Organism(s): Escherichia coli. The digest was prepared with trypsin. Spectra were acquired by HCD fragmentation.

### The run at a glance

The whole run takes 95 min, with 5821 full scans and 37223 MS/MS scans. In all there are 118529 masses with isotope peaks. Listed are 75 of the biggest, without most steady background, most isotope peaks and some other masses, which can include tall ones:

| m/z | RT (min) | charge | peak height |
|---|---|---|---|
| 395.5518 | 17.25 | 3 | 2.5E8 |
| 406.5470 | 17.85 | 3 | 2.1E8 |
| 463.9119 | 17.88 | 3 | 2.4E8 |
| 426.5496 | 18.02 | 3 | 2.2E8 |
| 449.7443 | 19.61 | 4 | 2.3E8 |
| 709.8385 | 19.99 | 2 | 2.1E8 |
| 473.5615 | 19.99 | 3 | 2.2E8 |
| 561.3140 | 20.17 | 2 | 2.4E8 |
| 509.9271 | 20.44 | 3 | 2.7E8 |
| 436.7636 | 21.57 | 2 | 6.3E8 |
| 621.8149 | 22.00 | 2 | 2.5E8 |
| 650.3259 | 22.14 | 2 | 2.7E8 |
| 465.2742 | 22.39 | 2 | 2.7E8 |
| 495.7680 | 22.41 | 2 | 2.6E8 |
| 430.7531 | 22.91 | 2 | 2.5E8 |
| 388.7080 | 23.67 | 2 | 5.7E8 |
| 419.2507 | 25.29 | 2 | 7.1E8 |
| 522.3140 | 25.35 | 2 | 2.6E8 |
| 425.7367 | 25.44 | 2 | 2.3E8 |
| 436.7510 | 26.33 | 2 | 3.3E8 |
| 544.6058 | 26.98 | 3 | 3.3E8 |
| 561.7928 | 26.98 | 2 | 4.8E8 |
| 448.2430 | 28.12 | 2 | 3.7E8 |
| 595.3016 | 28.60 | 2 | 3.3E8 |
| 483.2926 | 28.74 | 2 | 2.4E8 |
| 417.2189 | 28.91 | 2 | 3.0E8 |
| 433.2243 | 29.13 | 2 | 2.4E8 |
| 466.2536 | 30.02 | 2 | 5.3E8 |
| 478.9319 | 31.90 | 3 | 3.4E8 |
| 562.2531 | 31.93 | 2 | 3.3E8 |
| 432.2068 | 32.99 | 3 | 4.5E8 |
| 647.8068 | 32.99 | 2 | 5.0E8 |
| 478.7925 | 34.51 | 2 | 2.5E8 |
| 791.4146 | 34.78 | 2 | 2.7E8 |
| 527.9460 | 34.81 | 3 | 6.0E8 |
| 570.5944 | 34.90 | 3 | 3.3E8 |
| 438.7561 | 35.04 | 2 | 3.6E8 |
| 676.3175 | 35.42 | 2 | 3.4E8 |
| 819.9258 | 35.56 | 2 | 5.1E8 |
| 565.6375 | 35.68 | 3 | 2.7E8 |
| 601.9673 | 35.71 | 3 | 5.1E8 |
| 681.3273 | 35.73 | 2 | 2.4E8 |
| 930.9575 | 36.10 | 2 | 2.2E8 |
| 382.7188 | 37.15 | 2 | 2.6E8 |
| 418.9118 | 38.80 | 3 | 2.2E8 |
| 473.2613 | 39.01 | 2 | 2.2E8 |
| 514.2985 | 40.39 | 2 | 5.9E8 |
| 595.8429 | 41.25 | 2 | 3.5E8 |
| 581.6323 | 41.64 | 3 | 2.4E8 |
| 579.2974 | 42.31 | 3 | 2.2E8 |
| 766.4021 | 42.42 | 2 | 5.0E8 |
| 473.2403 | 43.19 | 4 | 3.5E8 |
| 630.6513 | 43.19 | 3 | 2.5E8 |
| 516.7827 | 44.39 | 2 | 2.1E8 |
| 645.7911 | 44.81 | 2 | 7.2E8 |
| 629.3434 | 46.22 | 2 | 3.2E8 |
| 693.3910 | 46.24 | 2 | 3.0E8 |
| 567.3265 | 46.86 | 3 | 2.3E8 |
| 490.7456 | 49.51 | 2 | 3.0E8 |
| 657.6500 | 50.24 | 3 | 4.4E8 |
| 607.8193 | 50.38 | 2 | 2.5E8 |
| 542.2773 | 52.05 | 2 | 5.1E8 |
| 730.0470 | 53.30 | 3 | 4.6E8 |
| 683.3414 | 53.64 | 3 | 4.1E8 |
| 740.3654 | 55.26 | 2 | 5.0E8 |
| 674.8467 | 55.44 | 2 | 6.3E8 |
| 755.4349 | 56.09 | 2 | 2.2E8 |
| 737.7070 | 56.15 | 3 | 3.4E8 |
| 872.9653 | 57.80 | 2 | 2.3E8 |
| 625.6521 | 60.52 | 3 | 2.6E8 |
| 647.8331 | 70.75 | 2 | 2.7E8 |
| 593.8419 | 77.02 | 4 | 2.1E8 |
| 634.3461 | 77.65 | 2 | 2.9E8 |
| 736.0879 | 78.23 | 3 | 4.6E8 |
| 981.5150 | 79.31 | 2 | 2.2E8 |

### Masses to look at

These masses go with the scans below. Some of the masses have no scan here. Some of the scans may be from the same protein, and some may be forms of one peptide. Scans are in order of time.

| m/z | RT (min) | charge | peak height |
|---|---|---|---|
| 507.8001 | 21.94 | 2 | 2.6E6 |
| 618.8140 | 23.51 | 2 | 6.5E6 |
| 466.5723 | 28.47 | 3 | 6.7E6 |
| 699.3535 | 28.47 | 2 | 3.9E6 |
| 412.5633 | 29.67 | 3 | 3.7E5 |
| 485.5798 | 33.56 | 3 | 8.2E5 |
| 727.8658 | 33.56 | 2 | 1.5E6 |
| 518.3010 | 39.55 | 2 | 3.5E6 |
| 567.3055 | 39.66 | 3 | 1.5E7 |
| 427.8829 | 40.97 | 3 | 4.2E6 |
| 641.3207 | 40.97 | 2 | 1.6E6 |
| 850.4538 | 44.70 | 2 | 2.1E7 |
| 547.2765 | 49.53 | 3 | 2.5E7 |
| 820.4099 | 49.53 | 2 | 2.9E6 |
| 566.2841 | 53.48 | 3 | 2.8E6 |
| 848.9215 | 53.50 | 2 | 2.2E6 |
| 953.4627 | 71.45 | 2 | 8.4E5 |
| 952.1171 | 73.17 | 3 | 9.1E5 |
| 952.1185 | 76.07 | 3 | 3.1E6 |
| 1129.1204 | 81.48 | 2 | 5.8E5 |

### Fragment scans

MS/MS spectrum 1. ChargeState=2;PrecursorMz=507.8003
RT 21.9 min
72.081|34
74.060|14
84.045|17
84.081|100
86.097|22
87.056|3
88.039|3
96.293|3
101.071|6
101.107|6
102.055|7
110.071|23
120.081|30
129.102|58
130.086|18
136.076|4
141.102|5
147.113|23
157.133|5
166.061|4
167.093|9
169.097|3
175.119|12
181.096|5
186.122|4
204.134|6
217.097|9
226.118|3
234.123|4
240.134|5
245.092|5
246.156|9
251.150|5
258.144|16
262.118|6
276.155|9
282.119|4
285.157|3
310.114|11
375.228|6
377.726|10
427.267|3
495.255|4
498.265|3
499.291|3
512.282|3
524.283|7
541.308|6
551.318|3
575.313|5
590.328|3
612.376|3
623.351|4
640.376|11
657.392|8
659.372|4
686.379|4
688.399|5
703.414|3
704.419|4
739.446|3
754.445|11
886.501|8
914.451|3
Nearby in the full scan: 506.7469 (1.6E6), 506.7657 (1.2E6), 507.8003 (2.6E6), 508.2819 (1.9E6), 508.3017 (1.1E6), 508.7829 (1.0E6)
Matches:
1. KGGLANVVEK: very high
What each peak is:
72.081|34 V immonium
74.060|14 none
84.045|17 E-18 immonium
84.081|100 K-17 immonium
86.097|22 L/I immonium
87.056|3 N immonium
88.039|3 none
96.293|3 none
101.071|6 none
101.107|6 a1
102.055|7 E immonium
110.071|23 none
120.081|30 none
129.102|58 y1-18
130.086|18 y1-17
136.076|4 none
141.102|5 none
147.113|23 y1
157.133|5 none
166.061|4 none
167.093|9 none
169.097|3 b2-17
175.119|12 none
181.096|5 none
186.122|4 b2
204.134|6 none
217.097|9 none
226.118|3 b3-17
234.123|4 none
240.134|5 none
245.092|5 none
246.156|9 none
251.150|5 none
258.144|16 y2-18
262.118|6 none
276.155|9 y2
282.119|4 none
285.157|3 internal-ANV
310.114|11 none
375.228|6 y3
377.726|10 y7-18^2+
427.267|3 b5
495.255|4 none
498.265|3 none
499.291|3 parent-17^2+
512.282|3 none
524.283|7 b6-17
541.308|6 b6
551.318|3 none
575.313|5 none
590.328|3 none
612.376|3 none
623.351|4 b7-17
640.376|11 b7
657.392|8 none
659.372|4 y6
686.379|4 none
688.399|5 none
703.414|3 none
704.419|4 none
739.446|3 b8
754.445|11 y7-18
886.501|8 y9
914.451|3 none

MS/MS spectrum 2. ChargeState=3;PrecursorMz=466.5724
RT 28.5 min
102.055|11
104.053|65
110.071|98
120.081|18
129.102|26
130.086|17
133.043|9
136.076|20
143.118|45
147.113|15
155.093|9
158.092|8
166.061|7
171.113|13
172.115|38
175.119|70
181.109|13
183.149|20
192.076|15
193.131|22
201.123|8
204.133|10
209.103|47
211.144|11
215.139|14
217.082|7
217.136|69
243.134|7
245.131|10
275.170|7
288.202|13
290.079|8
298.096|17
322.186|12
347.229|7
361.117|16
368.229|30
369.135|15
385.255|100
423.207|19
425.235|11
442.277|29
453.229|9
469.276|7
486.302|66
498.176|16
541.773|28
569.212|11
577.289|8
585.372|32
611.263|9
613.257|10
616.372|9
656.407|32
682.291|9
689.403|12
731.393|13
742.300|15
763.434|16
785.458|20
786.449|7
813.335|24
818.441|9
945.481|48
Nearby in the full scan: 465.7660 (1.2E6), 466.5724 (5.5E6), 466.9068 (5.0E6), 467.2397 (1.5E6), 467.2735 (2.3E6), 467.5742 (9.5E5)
Matches:
1. MLAHC[Carbamidomethyl]EAVTPIR: very high
What each peak is:
102.055|11 E immonium
104.053|65 M immonium
110.071|98 H immonium
120.081|18 none
129.102|26 none
130.086|17 none
133.043|9 C(cam) immonium
136.076|20 none
143.118|45 internal-AV-28
147.113|15 none
155.093|9 none
158.092|8 y1-17
166.061|7 none
171.113|13 internal-AV
172.115|38 none
175.119|70 y1
181.109|13 internal-AH-28
183.149|20 internal-PI-28
192.076|15 none
193.131|22 y3^2+
201.123|8 internal-VT
204.133|10 none
209.103|47 internal-AH
211.144|11 internal-PI
215.139|14 none
217.082|7 none
217.136|69 a2
243.134|7 none
245.131|10 b2
275.170|7 none
288.202|13 y2
290.079|8 internal-C[Carbamidomethyl]E
298.096|17 internal-HC[Carbamidomethyl]
322.186|12 internal-LAH
347.229|7 none
361.117|16 internal-C[Carbamidomethyl]EA
368.229|30 y3-17
369.135|15 internal-AHC[Carbamidomethyl]
385.255|100 y3
423.207|19 none
425.235|11 a4
442.277|29 none
453.229|9 b4
469.276|7 y4-17
486.302|66 y4
498.176|16 internal-AHC[Carbamidomethyl]E
541.773|28 y9^2+
569.212|11 none
577.289|8 y10^2+
585.372|32 y5
611.263|9 none
613.257|10 b5
616.372|9 none
656.407|32 y6
682.291|9 none
689.403|12 none
731.393|13 none
742.300|15 b6
763.434|16 none
785.458|20 y7
786.449|7 none
813.335|24 b7
818.441|9 none
945.481|48 y8

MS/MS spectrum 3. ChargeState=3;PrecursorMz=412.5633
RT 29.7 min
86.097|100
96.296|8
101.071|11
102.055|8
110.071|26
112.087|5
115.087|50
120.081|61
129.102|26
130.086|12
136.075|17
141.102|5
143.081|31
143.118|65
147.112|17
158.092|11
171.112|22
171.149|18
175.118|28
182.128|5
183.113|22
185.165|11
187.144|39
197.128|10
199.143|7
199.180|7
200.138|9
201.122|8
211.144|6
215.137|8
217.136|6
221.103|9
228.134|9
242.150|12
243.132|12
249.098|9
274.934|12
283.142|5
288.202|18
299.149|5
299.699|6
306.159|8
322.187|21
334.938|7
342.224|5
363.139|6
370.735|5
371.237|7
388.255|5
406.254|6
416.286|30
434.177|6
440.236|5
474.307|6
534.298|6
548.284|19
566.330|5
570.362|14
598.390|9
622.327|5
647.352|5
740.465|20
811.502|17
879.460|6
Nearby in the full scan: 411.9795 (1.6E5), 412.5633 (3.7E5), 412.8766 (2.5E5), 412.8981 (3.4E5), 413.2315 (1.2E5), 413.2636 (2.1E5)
Matches:
1. TLAASGIK[Carbamidomethyl]DFR: low
2. TLAASGIKD[Carbamidomethyl]FR: very low
What each peak is for the first candidate:
86.097|100 L/I immonium
96.296|8 none
101.071|11 none
102.055|8 none
110.071|26 none
112.087|5 R-17 immonium
115.087|50 none
120.081|61 F immonium
129.102|26 none
130.086|12 none
136.075|17 none
141.102|5 none
143.081|31 none
143.118|65 none
147.112|17 none
158.092|11 y1-17
171.112|22 none
171.149|18 none
175.118|28 y1
182.128|5 none
183.113|22 none
185.165|11 none
187.144|39 a2
197.128|10 b2-18
199.143|7 none
199.180|7 none
200.138|9 none
201.122|8 none
211.144|6 none
215.137|8 b2
217.136|6 none
221.103|9 none
228.134|9 none
242.150|12 none
243.132|12 none
249.098|9 none
274.934|12 none
283.142|5 none
288.202|18 none
299.149|5 none
299.699|6 none
306.159|8 none
322.187|21 y2
334.938|7 none
342.224|5 none
363.139|6 none
370.735|5 none
371.237|7 none
388.255|5 none
406.254|6 none
416.286|30 none
434.177|6 none
440.236|5 y7^2+
474.307|6 none
534.298|6 none
548.284|19 none
566.330|5 none
570.362|14 none
598.390|9 none
622.327|5 y4
647.352|5 none
740.465|20 none
811.502|17 none
879.460|6 y7

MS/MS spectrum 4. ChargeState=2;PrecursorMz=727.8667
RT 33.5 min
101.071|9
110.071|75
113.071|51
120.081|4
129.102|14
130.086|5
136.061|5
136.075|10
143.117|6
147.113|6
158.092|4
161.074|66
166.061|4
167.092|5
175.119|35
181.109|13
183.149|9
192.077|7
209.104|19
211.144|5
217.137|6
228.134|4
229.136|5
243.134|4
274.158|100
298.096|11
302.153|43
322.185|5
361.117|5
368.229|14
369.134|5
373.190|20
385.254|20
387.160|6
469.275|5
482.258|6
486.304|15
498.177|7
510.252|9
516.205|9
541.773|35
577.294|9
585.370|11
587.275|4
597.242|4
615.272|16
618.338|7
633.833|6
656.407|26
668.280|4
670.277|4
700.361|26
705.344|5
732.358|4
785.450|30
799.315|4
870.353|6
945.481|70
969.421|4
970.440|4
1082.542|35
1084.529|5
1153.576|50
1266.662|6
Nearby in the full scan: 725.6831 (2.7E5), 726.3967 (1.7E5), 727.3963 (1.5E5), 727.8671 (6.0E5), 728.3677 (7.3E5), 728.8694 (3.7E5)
Compared with scan 2, this peptide measures about 57.02 Da heavier. The peaks in common include that scan's y3, y4, y5, y6, y7, y8, y9^2+ and y10^2+. Shifted by that mass: that scan's b2 to 302.153, b4 to 510.252, b5 to 670.277, b6 to 799.315, b7 to 870.353.
Matches:
1. [Carbamidomethyl]-MLAHC[Carbamidomethyl]EAVTPIR: high
2. M[Carbamidomethyl]LAHC[Carbamidomethyl]EAVTPIR: very low
What each peak is for the first candidate:
101.071|9 none
110.071|75 H immonium
113.071|51 none
120.081|4 none
129.102|14 none
130.086|5 none
136.061|5 none
136.075|10 none
143.117|6 none
147.113|6 none
158.092|4 y1-17
161.074|66 a1
166.061|4 none
167.092|5 none
175.119|35 y1
181.109|13 internal-AH-28
183.149|9 internal-PI-28
192.077|7 none
209.104|19 internal-AH
211.144|5 internal-PI
217.137|6 none
228.134|4 none
229.136|5 none
243.134|4 none
274.158|100 a2
298.096|11 internal-HC[Carbamidomethyl]
302.153|43 b2
322.185|5 internal-LAH
361.117|5 internal-C[Carbamidomethyl]EA
368.229|14 y3-17
369.134|5 internal-AHC[Carbamidomethyl]
373.190|20 b3
385.254|20 y3
387.160|6 none
469.275|5 y4-17
482.258|6 none
486.304|15 y4
498.177|7 internal-AHC[Carbamidomethyl]E
510.252|9 b4
516.205|9 none
541.773|35 y9^2+
577.294|9 y10^2+
585.370|11 y5
587.275|4 none
597.242|4 none
615.272|16 none
618.338|7 none
633.833|6 y11^2+
656.407|26 y6
668.280|4 none
670.277|4 b5
700.361|26 none
705.344|5 none
732.358|4 none
785.450|30 y7
799.315|4 b6
870.353|6 b7
945.481|70 y8
969.421|4 b8
970.440|4 none
1082.542|35 y9
1084.529|5 none
1153.576|50 y10
1266.662|6 y11

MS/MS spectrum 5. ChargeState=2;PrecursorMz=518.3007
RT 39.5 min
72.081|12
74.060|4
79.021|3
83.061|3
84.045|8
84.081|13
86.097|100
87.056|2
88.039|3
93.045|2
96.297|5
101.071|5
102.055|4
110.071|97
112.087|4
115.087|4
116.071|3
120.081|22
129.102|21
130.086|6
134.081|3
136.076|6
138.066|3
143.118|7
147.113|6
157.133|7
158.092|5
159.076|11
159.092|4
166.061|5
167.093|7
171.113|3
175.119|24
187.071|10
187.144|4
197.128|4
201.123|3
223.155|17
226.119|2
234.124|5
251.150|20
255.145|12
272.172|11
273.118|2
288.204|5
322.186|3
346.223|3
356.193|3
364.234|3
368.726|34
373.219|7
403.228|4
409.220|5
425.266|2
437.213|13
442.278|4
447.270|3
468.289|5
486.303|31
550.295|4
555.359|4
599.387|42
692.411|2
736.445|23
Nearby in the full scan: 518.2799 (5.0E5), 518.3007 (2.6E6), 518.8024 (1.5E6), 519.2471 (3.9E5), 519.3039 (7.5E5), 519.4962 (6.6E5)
Matches:
1. DAIHLLTPR: very high
What each peak is:
72.081|12 none
74.060|4 T immonium
79.021|3 none
83.061|3 none
84.045|8 none
84.081|13 none
86.097|100 L/I immonium
87.056|2 none
88.039|3 a1
93.045|2 none
96.297|5 none
101.071|5 none
102.055|4 none
110.071|97 H immonium
112.087|4 R-17 immonium
115.087|4 none
116.071|3 none
120.081|22 none
129.102|21 none
130.086|6 none
134.081|3 none
136.076|6 none
138.066|3 none
143.118|7 none
147.113|6 none
157.133|7 none
158.092|5 y1-17
159.076|11 a2
159.092|4 none
166.061|5 none
167.093|7 none
171.113|3 none
175.119|24 y1
187.071|10 b2
187.144|4 none
197.128|4 none
201.123|3 none
223.155|17 internal-IH-28
226.119|2 none
234.124|5 none
251.150|20 internal-IH
255.145|12 y2-17
272.172|11 y2
273.118|2 none
288.204|5 none
322.186|3 internal-AIH
346.223|3 none
356.193|3 y3-17
364.234|3 internal-IHL
368.726|34 y6^2+
373.219|7 y3
403.228|4 none
409.220|5 a4
425.266|2 y7^2+
437.213|13 b4
442.278|4 none
447.270|3 none
468.289|5 y4-18
486.303|31 y4
550.295|4 b5
555.359|4 none
599.387|42 y5
692.411|2 none
736.445|23 y6

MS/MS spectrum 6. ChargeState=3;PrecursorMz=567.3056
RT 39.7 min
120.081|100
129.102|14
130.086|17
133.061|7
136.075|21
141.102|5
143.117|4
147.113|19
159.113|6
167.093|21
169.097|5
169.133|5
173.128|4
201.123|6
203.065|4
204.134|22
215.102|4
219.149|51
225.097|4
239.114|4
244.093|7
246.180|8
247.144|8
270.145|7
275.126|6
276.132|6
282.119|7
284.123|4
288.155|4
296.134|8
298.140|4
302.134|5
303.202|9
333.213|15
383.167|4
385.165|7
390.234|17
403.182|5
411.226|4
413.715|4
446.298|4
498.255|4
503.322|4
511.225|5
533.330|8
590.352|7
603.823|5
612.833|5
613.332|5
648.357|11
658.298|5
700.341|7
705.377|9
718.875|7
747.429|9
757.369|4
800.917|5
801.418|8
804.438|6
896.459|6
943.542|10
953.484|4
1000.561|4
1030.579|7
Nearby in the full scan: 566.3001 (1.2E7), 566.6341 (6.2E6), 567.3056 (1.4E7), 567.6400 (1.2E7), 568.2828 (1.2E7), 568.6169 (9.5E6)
Matches:
1. VFQTH[Carbamidomethyl]SPVVDSISVK: high
What each peak is:
120.081|100 F immonium
129.102|14 y1-18
130.086|17 y1-17
133.061|7 none
136.075|21 none
141.102|5 none
143.117|4 none
147.113|19 y1
159.113|6 none
167.093|21 none
169.097|5 none
169.133|5 none
173.128|4 internal-SI-28
201.123|6 internal-SI
203.065|4 internal-DS
204.134|22 none
215.102|4 internal-VD
219.149|51 a2
225.097|4 none
239.114|4 none
244.093|7 none
246.180|8 y2
247.144|8 b2
270.145|7 internal-SIS-18
275.126|6 none
276.132|6 internal-FQ
282.119|7 internal-H[Carbamidomethyl]S
284.123|4 internal-VDS-18
288.155|4 internal-SIS
296.134|8 internal-TH[Carbamidomethyl]
298.140|4 none
302.134|5 internal-VDS
303.202|9 none
333.213|15 y3
383.167|4 internal-TH[Carbamidomethyl]S
385.165|7 none
390.234|17 none
403.182|5 internal-DSIS
411.226|4 internal-PVVD
413.715|4 none
446.298|4 y4
498.255|4 internal-PVVDS
503.322|4 none
511.225|5 internal-QTH[Carbamidomethyl]S
533.330|8 y5
590.352|7 none
603.823|5 y11-18^2+
612.833|5 y11^2+
613.332|5 y11^2+ isotope
648.357|11 y6
658.298|5 none
700.341|7 none
705.377|9 none
718.875|7 none
747.429|9 y7
757.369|4 b6
800.917|5 y14^2+
801.418|8 y14^2+ isotope
804.438|6 none
896.459|6 none
943.542|10 y9
953.484|4 b8
1000.561|4 none
1030.579|7 y10

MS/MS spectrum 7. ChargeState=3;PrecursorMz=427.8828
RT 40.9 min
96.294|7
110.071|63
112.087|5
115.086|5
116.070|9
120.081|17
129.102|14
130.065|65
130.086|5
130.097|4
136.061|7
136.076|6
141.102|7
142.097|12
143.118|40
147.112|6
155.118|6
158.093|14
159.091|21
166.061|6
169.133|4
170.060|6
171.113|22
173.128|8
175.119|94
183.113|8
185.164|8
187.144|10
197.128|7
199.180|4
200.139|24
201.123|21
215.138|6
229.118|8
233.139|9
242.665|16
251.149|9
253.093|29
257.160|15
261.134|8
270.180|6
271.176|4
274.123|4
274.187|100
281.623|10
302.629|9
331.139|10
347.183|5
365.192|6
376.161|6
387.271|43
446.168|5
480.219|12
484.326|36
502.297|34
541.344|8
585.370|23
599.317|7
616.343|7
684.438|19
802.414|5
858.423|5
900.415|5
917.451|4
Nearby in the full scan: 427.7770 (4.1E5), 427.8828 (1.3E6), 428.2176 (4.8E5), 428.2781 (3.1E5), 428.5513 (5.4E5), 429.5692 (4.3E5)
Matches:
1. NIHDWNDLVR: very high
What each peak is:
96.294|7 none
110.071|63 H immonium
112.087|5 R-17 immonium
115.086|5 none
116.070|9 none
120.081|17 none
129.102|14 none
130.065|65 none
130.086|5 none
130.097|4 none
136.061|7 none
136.076|6 none
141.102|7 none
142.097|12 none
143.118|40 none
147.112|6 none
155.118|6 none
158.093|14 y1-17
159.091|21 W immonium
166.061|6 none
169.133|4 none
170.060|6 none
171.113|22 none
173.128|8 none
175.119|94 y1
183.113|8 none
185.164|8 none
187.144|10 none
197.128|7 none
199.180|4 none
200.139|24 a2
201.123|21 internal-DL-28
215.138|6 none
229.118|8 internal-DL
233.139|9 none
242.665|16 none
251.149|9 internal-IH
253.093|29 internal-HD
257.160|15 y2-17
261.134|8 none
270.180|6 none
271.176|4 none
274.123|4 none
274.187|100 y2
281.623|10 none
302.629|9 none
331.139|10 none
347.183|5 b3-18
365.192|6 b3
376.161|6 none
387.271|43 y3
446.168|5 none
480.219|12 b4
484.326|36 none
502.297|34 y4
541.344|8 none
585.370|23 none
599.317|7 y5-17
616.343|7 y5
684.438|19 none
802.414|5 y6
858.423|5 none
900.415|5 y7-17
917.451|4 y7
Probably mixed in: GLVTPVLR [z=2] - b2 171.113, b3 270.180, y4 484.326, y5 585.370, y6 684.438

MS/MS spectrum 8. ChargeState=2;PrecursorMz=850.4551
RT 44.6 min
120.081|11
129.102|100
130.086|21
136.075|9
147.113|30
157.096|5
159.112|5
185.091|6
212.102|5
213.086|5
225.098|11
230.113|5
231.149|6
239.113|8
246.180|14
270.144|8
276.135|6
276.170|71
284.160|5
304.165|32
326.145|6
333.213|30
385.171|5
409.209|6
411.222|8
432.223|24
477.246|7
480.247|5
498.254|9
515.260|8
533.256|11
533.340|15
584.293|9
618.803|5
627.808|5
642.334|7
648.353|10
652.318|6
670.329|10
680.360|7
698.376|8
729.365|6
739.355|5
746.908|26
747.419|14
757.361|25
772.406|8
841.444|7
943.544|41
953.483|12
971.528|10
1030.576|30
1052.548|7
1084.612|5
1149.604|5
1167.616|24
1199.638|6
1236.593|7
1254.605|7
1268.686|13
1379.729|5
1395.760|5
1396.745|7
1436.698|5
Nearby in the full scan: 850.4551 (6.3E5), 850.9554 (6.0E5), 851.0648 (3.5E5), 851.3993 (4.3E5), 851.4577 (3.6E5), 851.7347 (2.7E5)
The same neutral mass as scan 6, in a different charge state, but 5 min later. A modification may sit on another residue here, which would move the fragments between the two sites. The peaks in common include scan 6's b8, y1, y2, y3, y6, y7, y9 and y10.
Matches:
1. [Carbamidomethyl]-VFQTHSPVVDSISVK: moderate
What each peak is:
120.081|11 F immonium
129.102|100 a1
130.086|21 y1-17
136.075|9 none
147.113|30 y1
157.096|5 b1
159.112|5 none
185.091|6 internal-SP
212.102|5 internal-QT-18
213.086|5 none
225.098|11 internal-HS
230.113|5 internal-QT
231.149|6 none
239.113|8 internal-TH
246.180|14 y2
270.144|8 none
276.135|6 internal-FQ
276.170|71 a2
284.160|5 internal-SPV
304.165|32 b2
326.145|6 internal-THS
333.213|30 y3
385.171|5 none
409.209|6 none
411.222|8 internal-PVVD
432.223|24 b3
477.246|7 b8^2+
480.247|5 none
498.254|9 internal-PVVDS
515.260|8 b4-18
533.256|11 none
533.340|15 none
584.293|9 b10^2+
618.803|5 b11-18^2+
627.808|5 b11^2+
642.334|7 a5
648.353|10 y6
652.318|6 b5-18
670.329|10 b5
680.360|7 none
698.376|8 none
729.365|6 a6
739.355|5 b6-18
746.908|26 none
747.419|14 y7
757.361|25 b6
772.406|8 y14^2+
841.444|7 parent-18^2+
943.544|41 y9
953.483|12 b8
971.528|10 none
1030.576|30 y10
1052.548|7 b9
1084.612|5 none
1149.604|5 none
1167.616|24 none
1199.638|6 none
1236.593|7 b11-18
1254.605|7 b11
1268.686|13 y12
1379.729|5 y13-17
1395.760|5 none
1396.745|7 y13
1436.698|5 b13-18

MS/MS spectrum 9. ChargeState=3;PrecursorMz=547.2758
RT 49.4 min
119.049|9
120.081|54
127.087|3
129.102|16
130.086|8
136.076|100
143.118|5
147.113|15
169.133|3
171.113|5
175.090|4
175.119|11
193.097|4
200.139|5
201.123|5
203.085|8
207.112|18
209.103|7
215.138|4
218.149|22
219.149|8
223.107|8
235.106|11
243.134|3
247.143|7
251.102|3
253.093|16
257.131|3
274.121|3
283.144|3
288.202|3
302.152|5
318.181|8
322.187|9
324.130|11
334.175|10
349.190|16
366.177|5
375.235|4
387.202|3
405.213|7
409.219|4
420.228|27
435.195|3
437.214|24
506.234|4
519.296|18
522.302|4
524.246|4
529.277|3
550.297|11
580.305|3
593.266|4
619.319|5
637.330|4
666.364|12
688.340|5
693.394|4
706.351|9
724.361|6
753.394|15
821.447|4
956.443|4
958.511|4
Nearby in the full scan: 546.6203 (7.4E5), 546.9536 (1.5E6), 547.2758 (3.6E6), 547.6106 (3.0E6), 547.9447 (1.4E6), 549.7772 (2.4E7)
Matches:
1. IAHDISSYSFVAMAK: very high
What each peak is:
119.049|9 none
120.081|54 F immonium
127.087|3 none
129.102|16 y1-18
130.086|8 y1-17
136.076|100 Y immonium
143.118|5 internal-VA-28
147.113|15 y1
169.133|3 none
171.113|5 internal-VA
175.090|4 internal-AM-28
175.119|11 none
193.097|4 none
200.139|5 y2-18
201.123|5 y2-17
203.085|8 internal-AM
207.112|18 internal-SF-28
209.103|7 internal-AH
215.138|4 none
218.149|22 y2
219.149|8 internal-FV-28
223.107|8 internal-SY-28
235.106|11 internal-SF
243.134|3 none
247.143|7 internal-FV
251.102|3 internal-SY
253.093|16 internal-HD
257.131|3 none
274.121|3 internal-AMA
283.144|3 none
288.202|3 none
302.152|5 internal-VAM
318.181|8 internal-FVA
322.187|9 b3
324.130|11 internal-AHD
334.175|10 internal-SFV
349.190|16 y3
366.177|5 internal-HDI
375.235|4 none
387.202|3 none
405.213|7 internal-SFVA
409.219|4 a4
420.228|27 y4
435.195|3 none
437.214|24 b4
506.234|4 none
519.296|18 y5
522.302|4 a5
524.246|4 none
529.277|3 none
550.297|11 b5
580.305|3 none
593.266|4 none
619.319|5 b6-18
637.330|4 b6
666.364|12 y6
688.340|5 none
693.394|4 none
706.351|9 b7-18
724.361|6 b7
753.394|15 y7
821.447|4 none
956.443|4 b9-18
958.511|4 none

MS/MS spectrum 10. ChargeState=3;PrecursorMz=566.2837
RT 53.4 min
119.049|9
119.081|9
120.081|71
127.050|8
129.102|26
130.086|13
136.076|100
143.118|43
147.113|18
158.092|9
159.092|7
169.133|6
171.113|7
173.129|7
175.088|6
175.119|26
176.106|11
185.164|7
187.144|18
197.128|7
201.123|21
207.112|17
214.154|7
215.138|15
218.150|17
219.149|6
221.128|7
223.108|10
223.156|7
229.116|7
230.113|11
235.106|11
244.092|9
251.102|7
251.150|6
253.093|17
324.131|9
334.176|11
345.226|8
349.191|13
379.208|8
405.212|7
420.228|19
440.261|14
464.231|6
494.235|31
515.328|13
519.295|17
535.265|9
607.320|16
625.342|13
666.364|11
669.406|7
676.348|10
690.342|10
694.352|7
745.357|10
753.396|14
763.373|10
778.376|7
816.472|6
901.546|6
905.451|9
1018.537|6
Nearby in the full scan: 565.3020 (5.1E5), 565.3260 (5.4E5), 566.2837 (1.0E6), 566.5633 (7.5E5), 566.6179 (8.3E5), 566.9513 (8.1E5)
Compared with scan 9, the neutral mass is about 57.02 Da heavier. The peaks in common include scan 9's y1, y2, y3, y4, y5, y6 and y7. Moved by the same mass: scan 9's b3 to 379.208, b4 to 494.235, b5 to 607.320, b6 to 694.352.
Matches:
1. [Carbamidomethyl]-IAHDISSYSFVAMAK: high
2. IAH[Carbamidomethyl]DISSYSFVAMAK: very low
What each peak is for the first candidate:
119.049|9 none
119.081|9 none
120.081|71 F immonium
127.050|8 none
129.102|26 y1-18
130.086|13 y1-17
136.076|100 Y immonium
143.118|43 a1
147.113|18 y1
158.092|9 none
159.092|7 none
169.133|6 none
171.113|7 b1
173.129|7 none
175.088|6 none
175.119|26 none
176.106|11 none
185.164|7 none
187.144|18 none
197.128|7 none
201.123|21 y2-17
207.112|17 internal-SF-28
214.154|7 a2
215.138|15 none
218.150|17 y2
219.149|6 none
221.128|7 none
223.108|10 internal-SY-28
223.156|7 none
229.116|7 internal-DI
230.113|11 none
235.106|11 internal-SF
244.092|9 none
251.102|7 internal-SY
251.150|6 none
253.093|17 internal-HD
324.131|9 internal-AHD
334.176|11 internal-SFV
345.226|8 none
349.191|13 y3
379.208|8 b3
405.212|7 internal-SFVA
420.228|19 y4
440.261|14 none
464.231|6 none
494.235|31 b4
515.328|13 none
519.295|17 y5
535.265|9 none
607.320|16 b5
625.342|13 none
666.364|11 y6
669.406|7 none
676.348|10 none
690.342|10 none
694.352|7 b6
745.357|10 none
753.396|14 y7
763.373|10 b7-18
778.376|7 none
816.472|6 none
901.546|6 none
905.451|9 none
1018.537|6 none

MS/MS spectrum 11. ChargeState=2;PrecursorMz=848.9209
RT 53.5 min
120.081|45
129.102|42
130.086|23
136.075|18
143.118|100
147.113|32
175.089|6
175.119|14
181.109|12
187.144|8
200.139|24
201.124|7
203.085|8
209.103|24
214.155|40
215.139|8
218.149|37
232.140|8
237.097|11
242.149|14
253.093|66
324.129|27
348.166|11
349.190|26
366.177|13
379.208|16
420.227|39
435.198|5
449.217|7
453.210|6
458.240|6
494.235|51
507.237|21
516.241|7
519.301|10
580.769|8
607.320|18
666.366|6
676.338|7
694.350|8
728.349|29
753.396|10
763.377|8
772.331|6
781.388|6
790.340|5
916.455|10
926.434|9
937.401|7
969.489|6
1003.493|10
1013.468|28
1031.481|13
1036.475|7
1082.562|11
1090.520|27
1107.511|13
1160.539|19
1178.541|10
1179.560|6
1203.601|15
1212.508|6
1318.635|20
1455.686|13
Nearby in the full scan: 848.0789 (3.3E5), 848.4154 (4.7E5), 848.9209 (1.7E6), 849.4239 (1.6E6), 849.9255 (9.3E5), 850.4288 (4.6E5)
The same neutral mass as scan 10, in a different charge state and at about the same time. Shared peaks include scan 10's b6, y1, y2, y3, y4, y5, y6 and y7.
Matches:
1. [Carbamidomethyl]-IAHDISSYSFVAMAK: moderate
What each peak is:
120.081|45 F immonium
129.102|42 y1-18
130.086|23 y1-17
136.075|18 Y immonium
143.118|100 a1
147.113|32 y1
175.089|6 internal-AM-28
175.119|14 none
181.109|12 internal-AH-28
187.144|8 none
200.139|24 y2-18
201.124|7 y2-17
203.085|8 internal-AM
209.103|24 internal-AH
214.155|40 a2
215.139|8 none
218.149|37 y2
232.140|8 none
237.097|11 none
242.149|14 b2
253.093|66 internal-HD
324.129|27 internal-AHD
348.166|11 none
349.190|26 y3
366.177|13 internal-HDI
379.208|16 b3
420.227|39 y4
435.198|5 none
449.217|7 internal-FVAM
453.210|6 internal-HDIS
458.240|6 none
494.235|51 b4
507.237|21 b9-18^2+
516.241|7 b9^2+
519.301|10 y5
580.769|8 b10-18^2+
607.320|18 b5
666.366|6 y6
676.338|7 b6-18
694.350|8 b6
728.349|29 y13^2+
753.396|10 y7
763.377|8 b7-18
772.331|6 none
781.388|6 b7
790.340|5 none
916.455|10 y8
926.434|9 b8-18
937.401|7 none
969.489|6 none
1003.493|10 y9
1013.468|28 b9-18
1031.481|13 b9
1036.475|7 none
1082.562|11 none
1090.520|27 y10
1107.511|13 none
1160.539|19 b10-18
1178.541|10 b10
1179.560|6 none
1203.601|15 y11
1212.508|6 none
1318.635|20 y12
1455.686|13 y13

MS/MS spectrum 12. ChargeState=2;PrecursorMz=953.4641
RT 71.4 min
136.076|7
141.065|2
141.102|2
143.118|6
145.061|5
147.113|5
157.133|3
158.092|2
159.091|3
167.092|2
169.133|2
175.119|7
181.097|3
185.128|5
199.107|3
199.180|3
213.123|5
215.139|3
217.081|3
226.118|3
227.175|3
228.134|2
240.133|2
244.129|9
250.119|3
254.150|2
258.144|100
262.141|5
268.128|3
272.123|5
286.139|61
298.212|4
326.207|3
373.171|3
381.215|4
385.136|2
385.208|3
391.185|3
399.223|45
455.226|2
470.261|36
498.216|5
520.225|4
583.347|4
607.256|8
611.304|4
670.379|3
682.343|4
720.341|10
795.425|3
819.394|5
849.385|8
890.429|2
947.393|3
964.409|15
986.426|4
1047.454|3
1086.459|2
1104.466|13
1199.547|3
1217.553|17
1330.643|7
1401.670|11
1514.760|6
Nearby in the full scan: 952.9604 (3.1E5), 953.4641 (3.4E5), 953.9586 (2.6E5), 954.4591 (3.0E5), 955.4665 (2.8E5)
Matches: not identified

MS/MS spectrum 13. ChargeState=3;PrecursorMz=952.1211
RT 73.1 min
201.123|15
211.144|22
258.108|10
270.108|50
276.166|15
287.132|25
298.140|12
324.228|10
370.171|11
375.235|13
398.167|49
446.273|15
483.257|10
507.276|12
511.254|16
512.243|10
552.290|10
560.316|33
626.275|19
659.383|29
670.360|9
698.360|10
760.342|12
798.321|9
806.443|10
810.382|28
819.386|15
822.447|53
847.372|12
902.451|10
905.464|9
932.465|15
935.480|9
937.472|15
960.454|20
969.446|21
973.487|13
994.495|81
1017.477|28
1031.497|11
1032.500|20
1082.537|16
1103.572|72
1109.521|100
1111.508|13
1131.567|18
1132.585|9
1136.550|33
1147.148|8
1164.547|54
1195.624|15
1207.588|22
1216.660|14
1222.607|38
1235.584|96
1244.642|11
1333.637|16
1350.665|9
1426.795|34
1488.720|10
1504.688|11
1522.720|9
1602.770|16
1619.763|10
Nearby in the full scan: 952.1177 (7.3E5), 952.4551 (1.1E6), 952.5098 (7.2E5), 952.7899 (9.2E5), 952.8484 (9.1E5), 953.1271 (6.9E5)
Matches:
1. [Carbamidomethyl]-FDGFVHSIGFAPGDQLDGDYVNAVTR: very low
2. FDGFVH[Carbamidomethyl]SIGFAPGDQLDGDYVNAVTR: very low
What each peak is for the first candidate:
201.123|15 internal-SI
211.144|22 none
258.108|10 none
270.108|50 internal-PGD
276.166|15 y2
287.132|25 none
298.140|12 none
324.228|10 none
370.171|11 none
375.235|13 y3
398.167|49 internal-PGDQ
446.273|15 y4
483.257|10 none
507.276|12 none
511.254|16 internal-PGDQL
512.243|10 none
552.290|10 none
560.316|33 y5
626.275|19 internal-PGDQLD
659.383|29 y6
670.360|9 none
698.360|10 none
760.342|12 b6
798.321|9 none
806.443|10 none
810.382|28 y15^2+
819.386|15 none
822.447|53 y7
847.372|12 b7
902.451|10 none
905.464|9 none
932.465|15 a8
935.480|9 none
937.472|15 y8
960.454|20 b8
969.446|21 none
973.487|13 none
994.495|81 y9
1017.477|28 b9
1031.497|11 none
1032.500|20 none
1082.537|16 none
1103.572|72 none
1109.521|100 y10
1111.508|13 none
1131.567|18 none
1132.585|9 none
1136.550|33 a10
1147.148|8 none
1164.547|54 b10
1195.624|15 none
1207.588|22 a11
1216.660|14 none
1222.607|38 y11
1235.584|96 b11
1244.642|11 none
1333.637|16 y12-17
1350.665|9 y12
1426.795|34 none
1488.720|10 none
1504.688|11 b14
1522.720|9 y14
1602.770|16 none
1619.763|10 y15

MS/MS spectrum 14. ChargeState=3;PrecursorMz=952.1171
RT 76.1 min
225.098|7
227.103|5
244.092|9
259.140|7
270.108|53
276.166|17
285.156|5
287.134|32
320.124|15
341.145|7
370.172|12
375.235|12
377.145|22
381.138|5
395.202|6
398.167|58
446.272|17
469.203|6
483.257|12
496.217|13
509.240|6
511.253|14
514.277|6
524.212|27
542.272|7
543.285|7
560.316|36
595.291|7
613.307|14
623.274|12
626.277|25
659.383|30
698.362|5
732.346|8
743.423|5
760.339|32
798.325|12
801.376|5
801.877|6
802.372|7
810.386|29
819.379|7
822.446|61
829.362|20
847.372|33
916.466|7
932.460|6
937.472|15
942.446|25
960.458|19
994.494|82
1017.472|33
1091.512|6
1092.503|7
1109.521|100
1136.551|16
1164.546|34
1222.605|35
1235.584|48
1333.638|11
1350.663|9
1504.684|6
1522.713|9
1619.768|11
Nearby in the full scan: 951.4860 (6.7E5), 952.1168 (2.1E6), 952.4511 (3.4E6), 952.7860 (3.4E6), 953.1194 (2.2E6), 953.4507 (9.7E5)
Matches:
1. [Carbamidomethyl]-FDGFVHSIGFAPGDQLDGDYVNAVTR: moderate
What each peak is:
225.098|7 internal-HS
227.103|5 none
244.092|9 internal-DQ
259.140|7 y2-17
270.108|53 internal-PGD
276.166|17 y2
285.156|5 internal-VNA
287.134|32 none
320.124|15 b2
341.145|7 internal-APGD
370.172|12 none
375.235|12 y3
377.145|22 b3
381.138|5 none
395.202|6 internal-HSIG
398.167|58 internal-PGDQ
446.272|17 y4
469.203|6 none
483.257|12 none
496.217|13 a4
509.240|6 b9^2+
511.253|14 internal-PGDQL
514.277|6 none
524.212|27 b4
542.272|7 none
543.285|7 y5-17
560.316|36 y5
595.291|7 none
613.307|14 none
623.274|12 none
626.277|25 internal-PGDQLD
659.383|30 y6
698.362|5 none
732.346|8 a6
743.423|5 none
760.339|32 b6
798.325|12 none
801.376|5 y15-18^2+
801.877|6 y15-17^2+
802.372|7 y15-17^2+ isotope
810.386|29 y15^2+
819.379|7 a7
822.446|61 y7
829.362|20 b7-18
847.372|33 b7
916.466|7 none
932.460|6 a8
937.472|15 y8
942.446|25 b8-18
960.458|19 b8
994.494|82 y9
1017.472|33 b9
1091.512|6 y10-18
1092.503|7 y10-17
1109.521|100 y10
1136.551|16 a10
1164.546|34 b10
1222.605|35 y11
1235.584|48 b11
1333.638|11 y12-17
1350.663|9 y12
1504.684|6 b14
1522.713|9 y14
1619.768|11 y15

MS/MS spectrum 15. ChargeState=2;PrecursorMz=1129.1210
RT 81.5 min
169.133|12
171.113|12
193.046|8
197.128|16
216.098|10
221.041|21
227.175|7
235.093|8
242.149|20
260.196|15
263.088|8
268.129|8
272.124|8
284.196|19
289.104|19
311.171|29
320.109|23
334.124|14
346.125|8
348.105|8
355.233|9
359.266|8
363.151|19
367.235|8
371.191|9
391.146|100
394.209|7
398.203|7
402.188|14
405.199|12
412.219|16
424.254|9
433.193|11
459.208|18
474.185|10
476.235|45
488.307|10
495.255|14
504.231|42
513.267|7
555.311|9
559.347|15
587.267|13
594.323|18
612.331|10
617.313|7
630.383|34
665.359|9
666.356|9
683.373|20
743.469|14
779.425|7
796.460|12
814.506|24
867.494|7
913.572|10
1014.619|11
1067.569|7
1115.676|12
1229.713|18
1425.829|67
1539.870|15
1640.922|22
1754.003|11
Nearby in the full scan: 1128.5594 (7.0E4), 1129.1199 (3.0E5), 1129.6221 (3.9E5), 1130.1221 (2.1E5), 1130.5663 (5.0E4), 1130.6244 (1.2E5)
Matches: no peptide assigned

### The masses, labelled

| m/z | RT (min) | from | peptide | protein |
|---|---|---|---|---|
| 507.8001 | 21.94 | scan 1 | KGGLANVVEK | garD |
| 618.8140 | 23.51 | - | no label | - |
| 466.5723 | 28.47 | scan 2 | MLAHC[Carbamidomethyl]EAVTPIR | fabI |
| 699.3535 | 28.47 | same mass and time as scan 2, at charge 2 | MLAHC[Carbamidomethyl]EAVTPIR | fabI |
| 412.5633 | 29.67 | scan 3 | TLAASGIK[Carbamidomethyl]DFR (uncertain) | fabI, if the peptide is right |
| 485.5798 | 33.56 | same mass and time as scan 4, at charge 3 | [Carbamidomethyl]-MLAHC[Carbamidomethyl]EAVTPIR (site uncertain) | fabI |
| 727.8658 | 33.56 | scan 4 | [Carbamidomethyl]-MLAHC[Carbamidomethyl]EAVTPIR (site uncertain) | fabI |
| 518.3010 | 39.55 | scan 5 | DAIHLLTPR | garD |
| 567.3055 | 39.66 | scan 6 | VFQTH[Carbamidomethyl]SPVVDSISVK | rplS |
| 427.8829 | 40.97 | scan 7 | NIHDWNDLVR | cysP |
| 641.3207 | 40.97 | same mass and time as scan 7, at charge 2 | NIHDWNDLVR | cysP |
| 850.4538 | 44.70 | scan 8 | [Carbamidomethyl]-VFQTHSPVVDSISVK (uncertain) | rplS, if the peptide is right |
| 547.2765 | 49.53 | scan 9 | IAHDISSYSFVAMAK | fabI |
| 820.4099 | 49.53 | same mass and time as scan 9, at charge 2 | IAHDISSYSFVAMAK | fabI |
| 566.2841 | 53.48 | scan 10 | [Carbamidomethyl]-IAHDISSYSFVAMAK (site uncertain) | fabI |
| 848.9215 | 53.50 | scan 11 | [Carbamidomethyl]-IAHDISSYSFVAMAK (uncertain) | fabI, if the peptide is right |
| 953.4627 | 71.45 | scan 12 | no label | - |
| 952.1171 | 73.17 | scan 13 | [Carbamidomethyl]-FDGFVHSIGFAPGDQLDGDYVNAVTR (only a guess) | fabI, if the peptide is right |
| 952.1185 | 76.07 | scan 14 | [Carbamidomethyl]-FDGFVHSIGFAPGDQLDGDYVNAVTR (uncertain) | fabI, if the peptide is right |
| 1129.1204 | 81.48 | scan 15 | no label | - |

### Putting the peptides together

- Scans 1 and 5: 2 peptides of Galactarate dehydratase (L-threo-forming) (garD, P39829). These scans cover residues 327-335 and 373-382 of its 523 residues.
- Scans 2, 4, 9 and 10: 2 peptides of Enoyl-[acyl-carrier-protein] reductase [NADH] FabI (fabI, P0AEK5). These scans cover residues 115-129 and 206-217 of its 262 residues. Scans 3, 11, 13 and 14 may belong here too.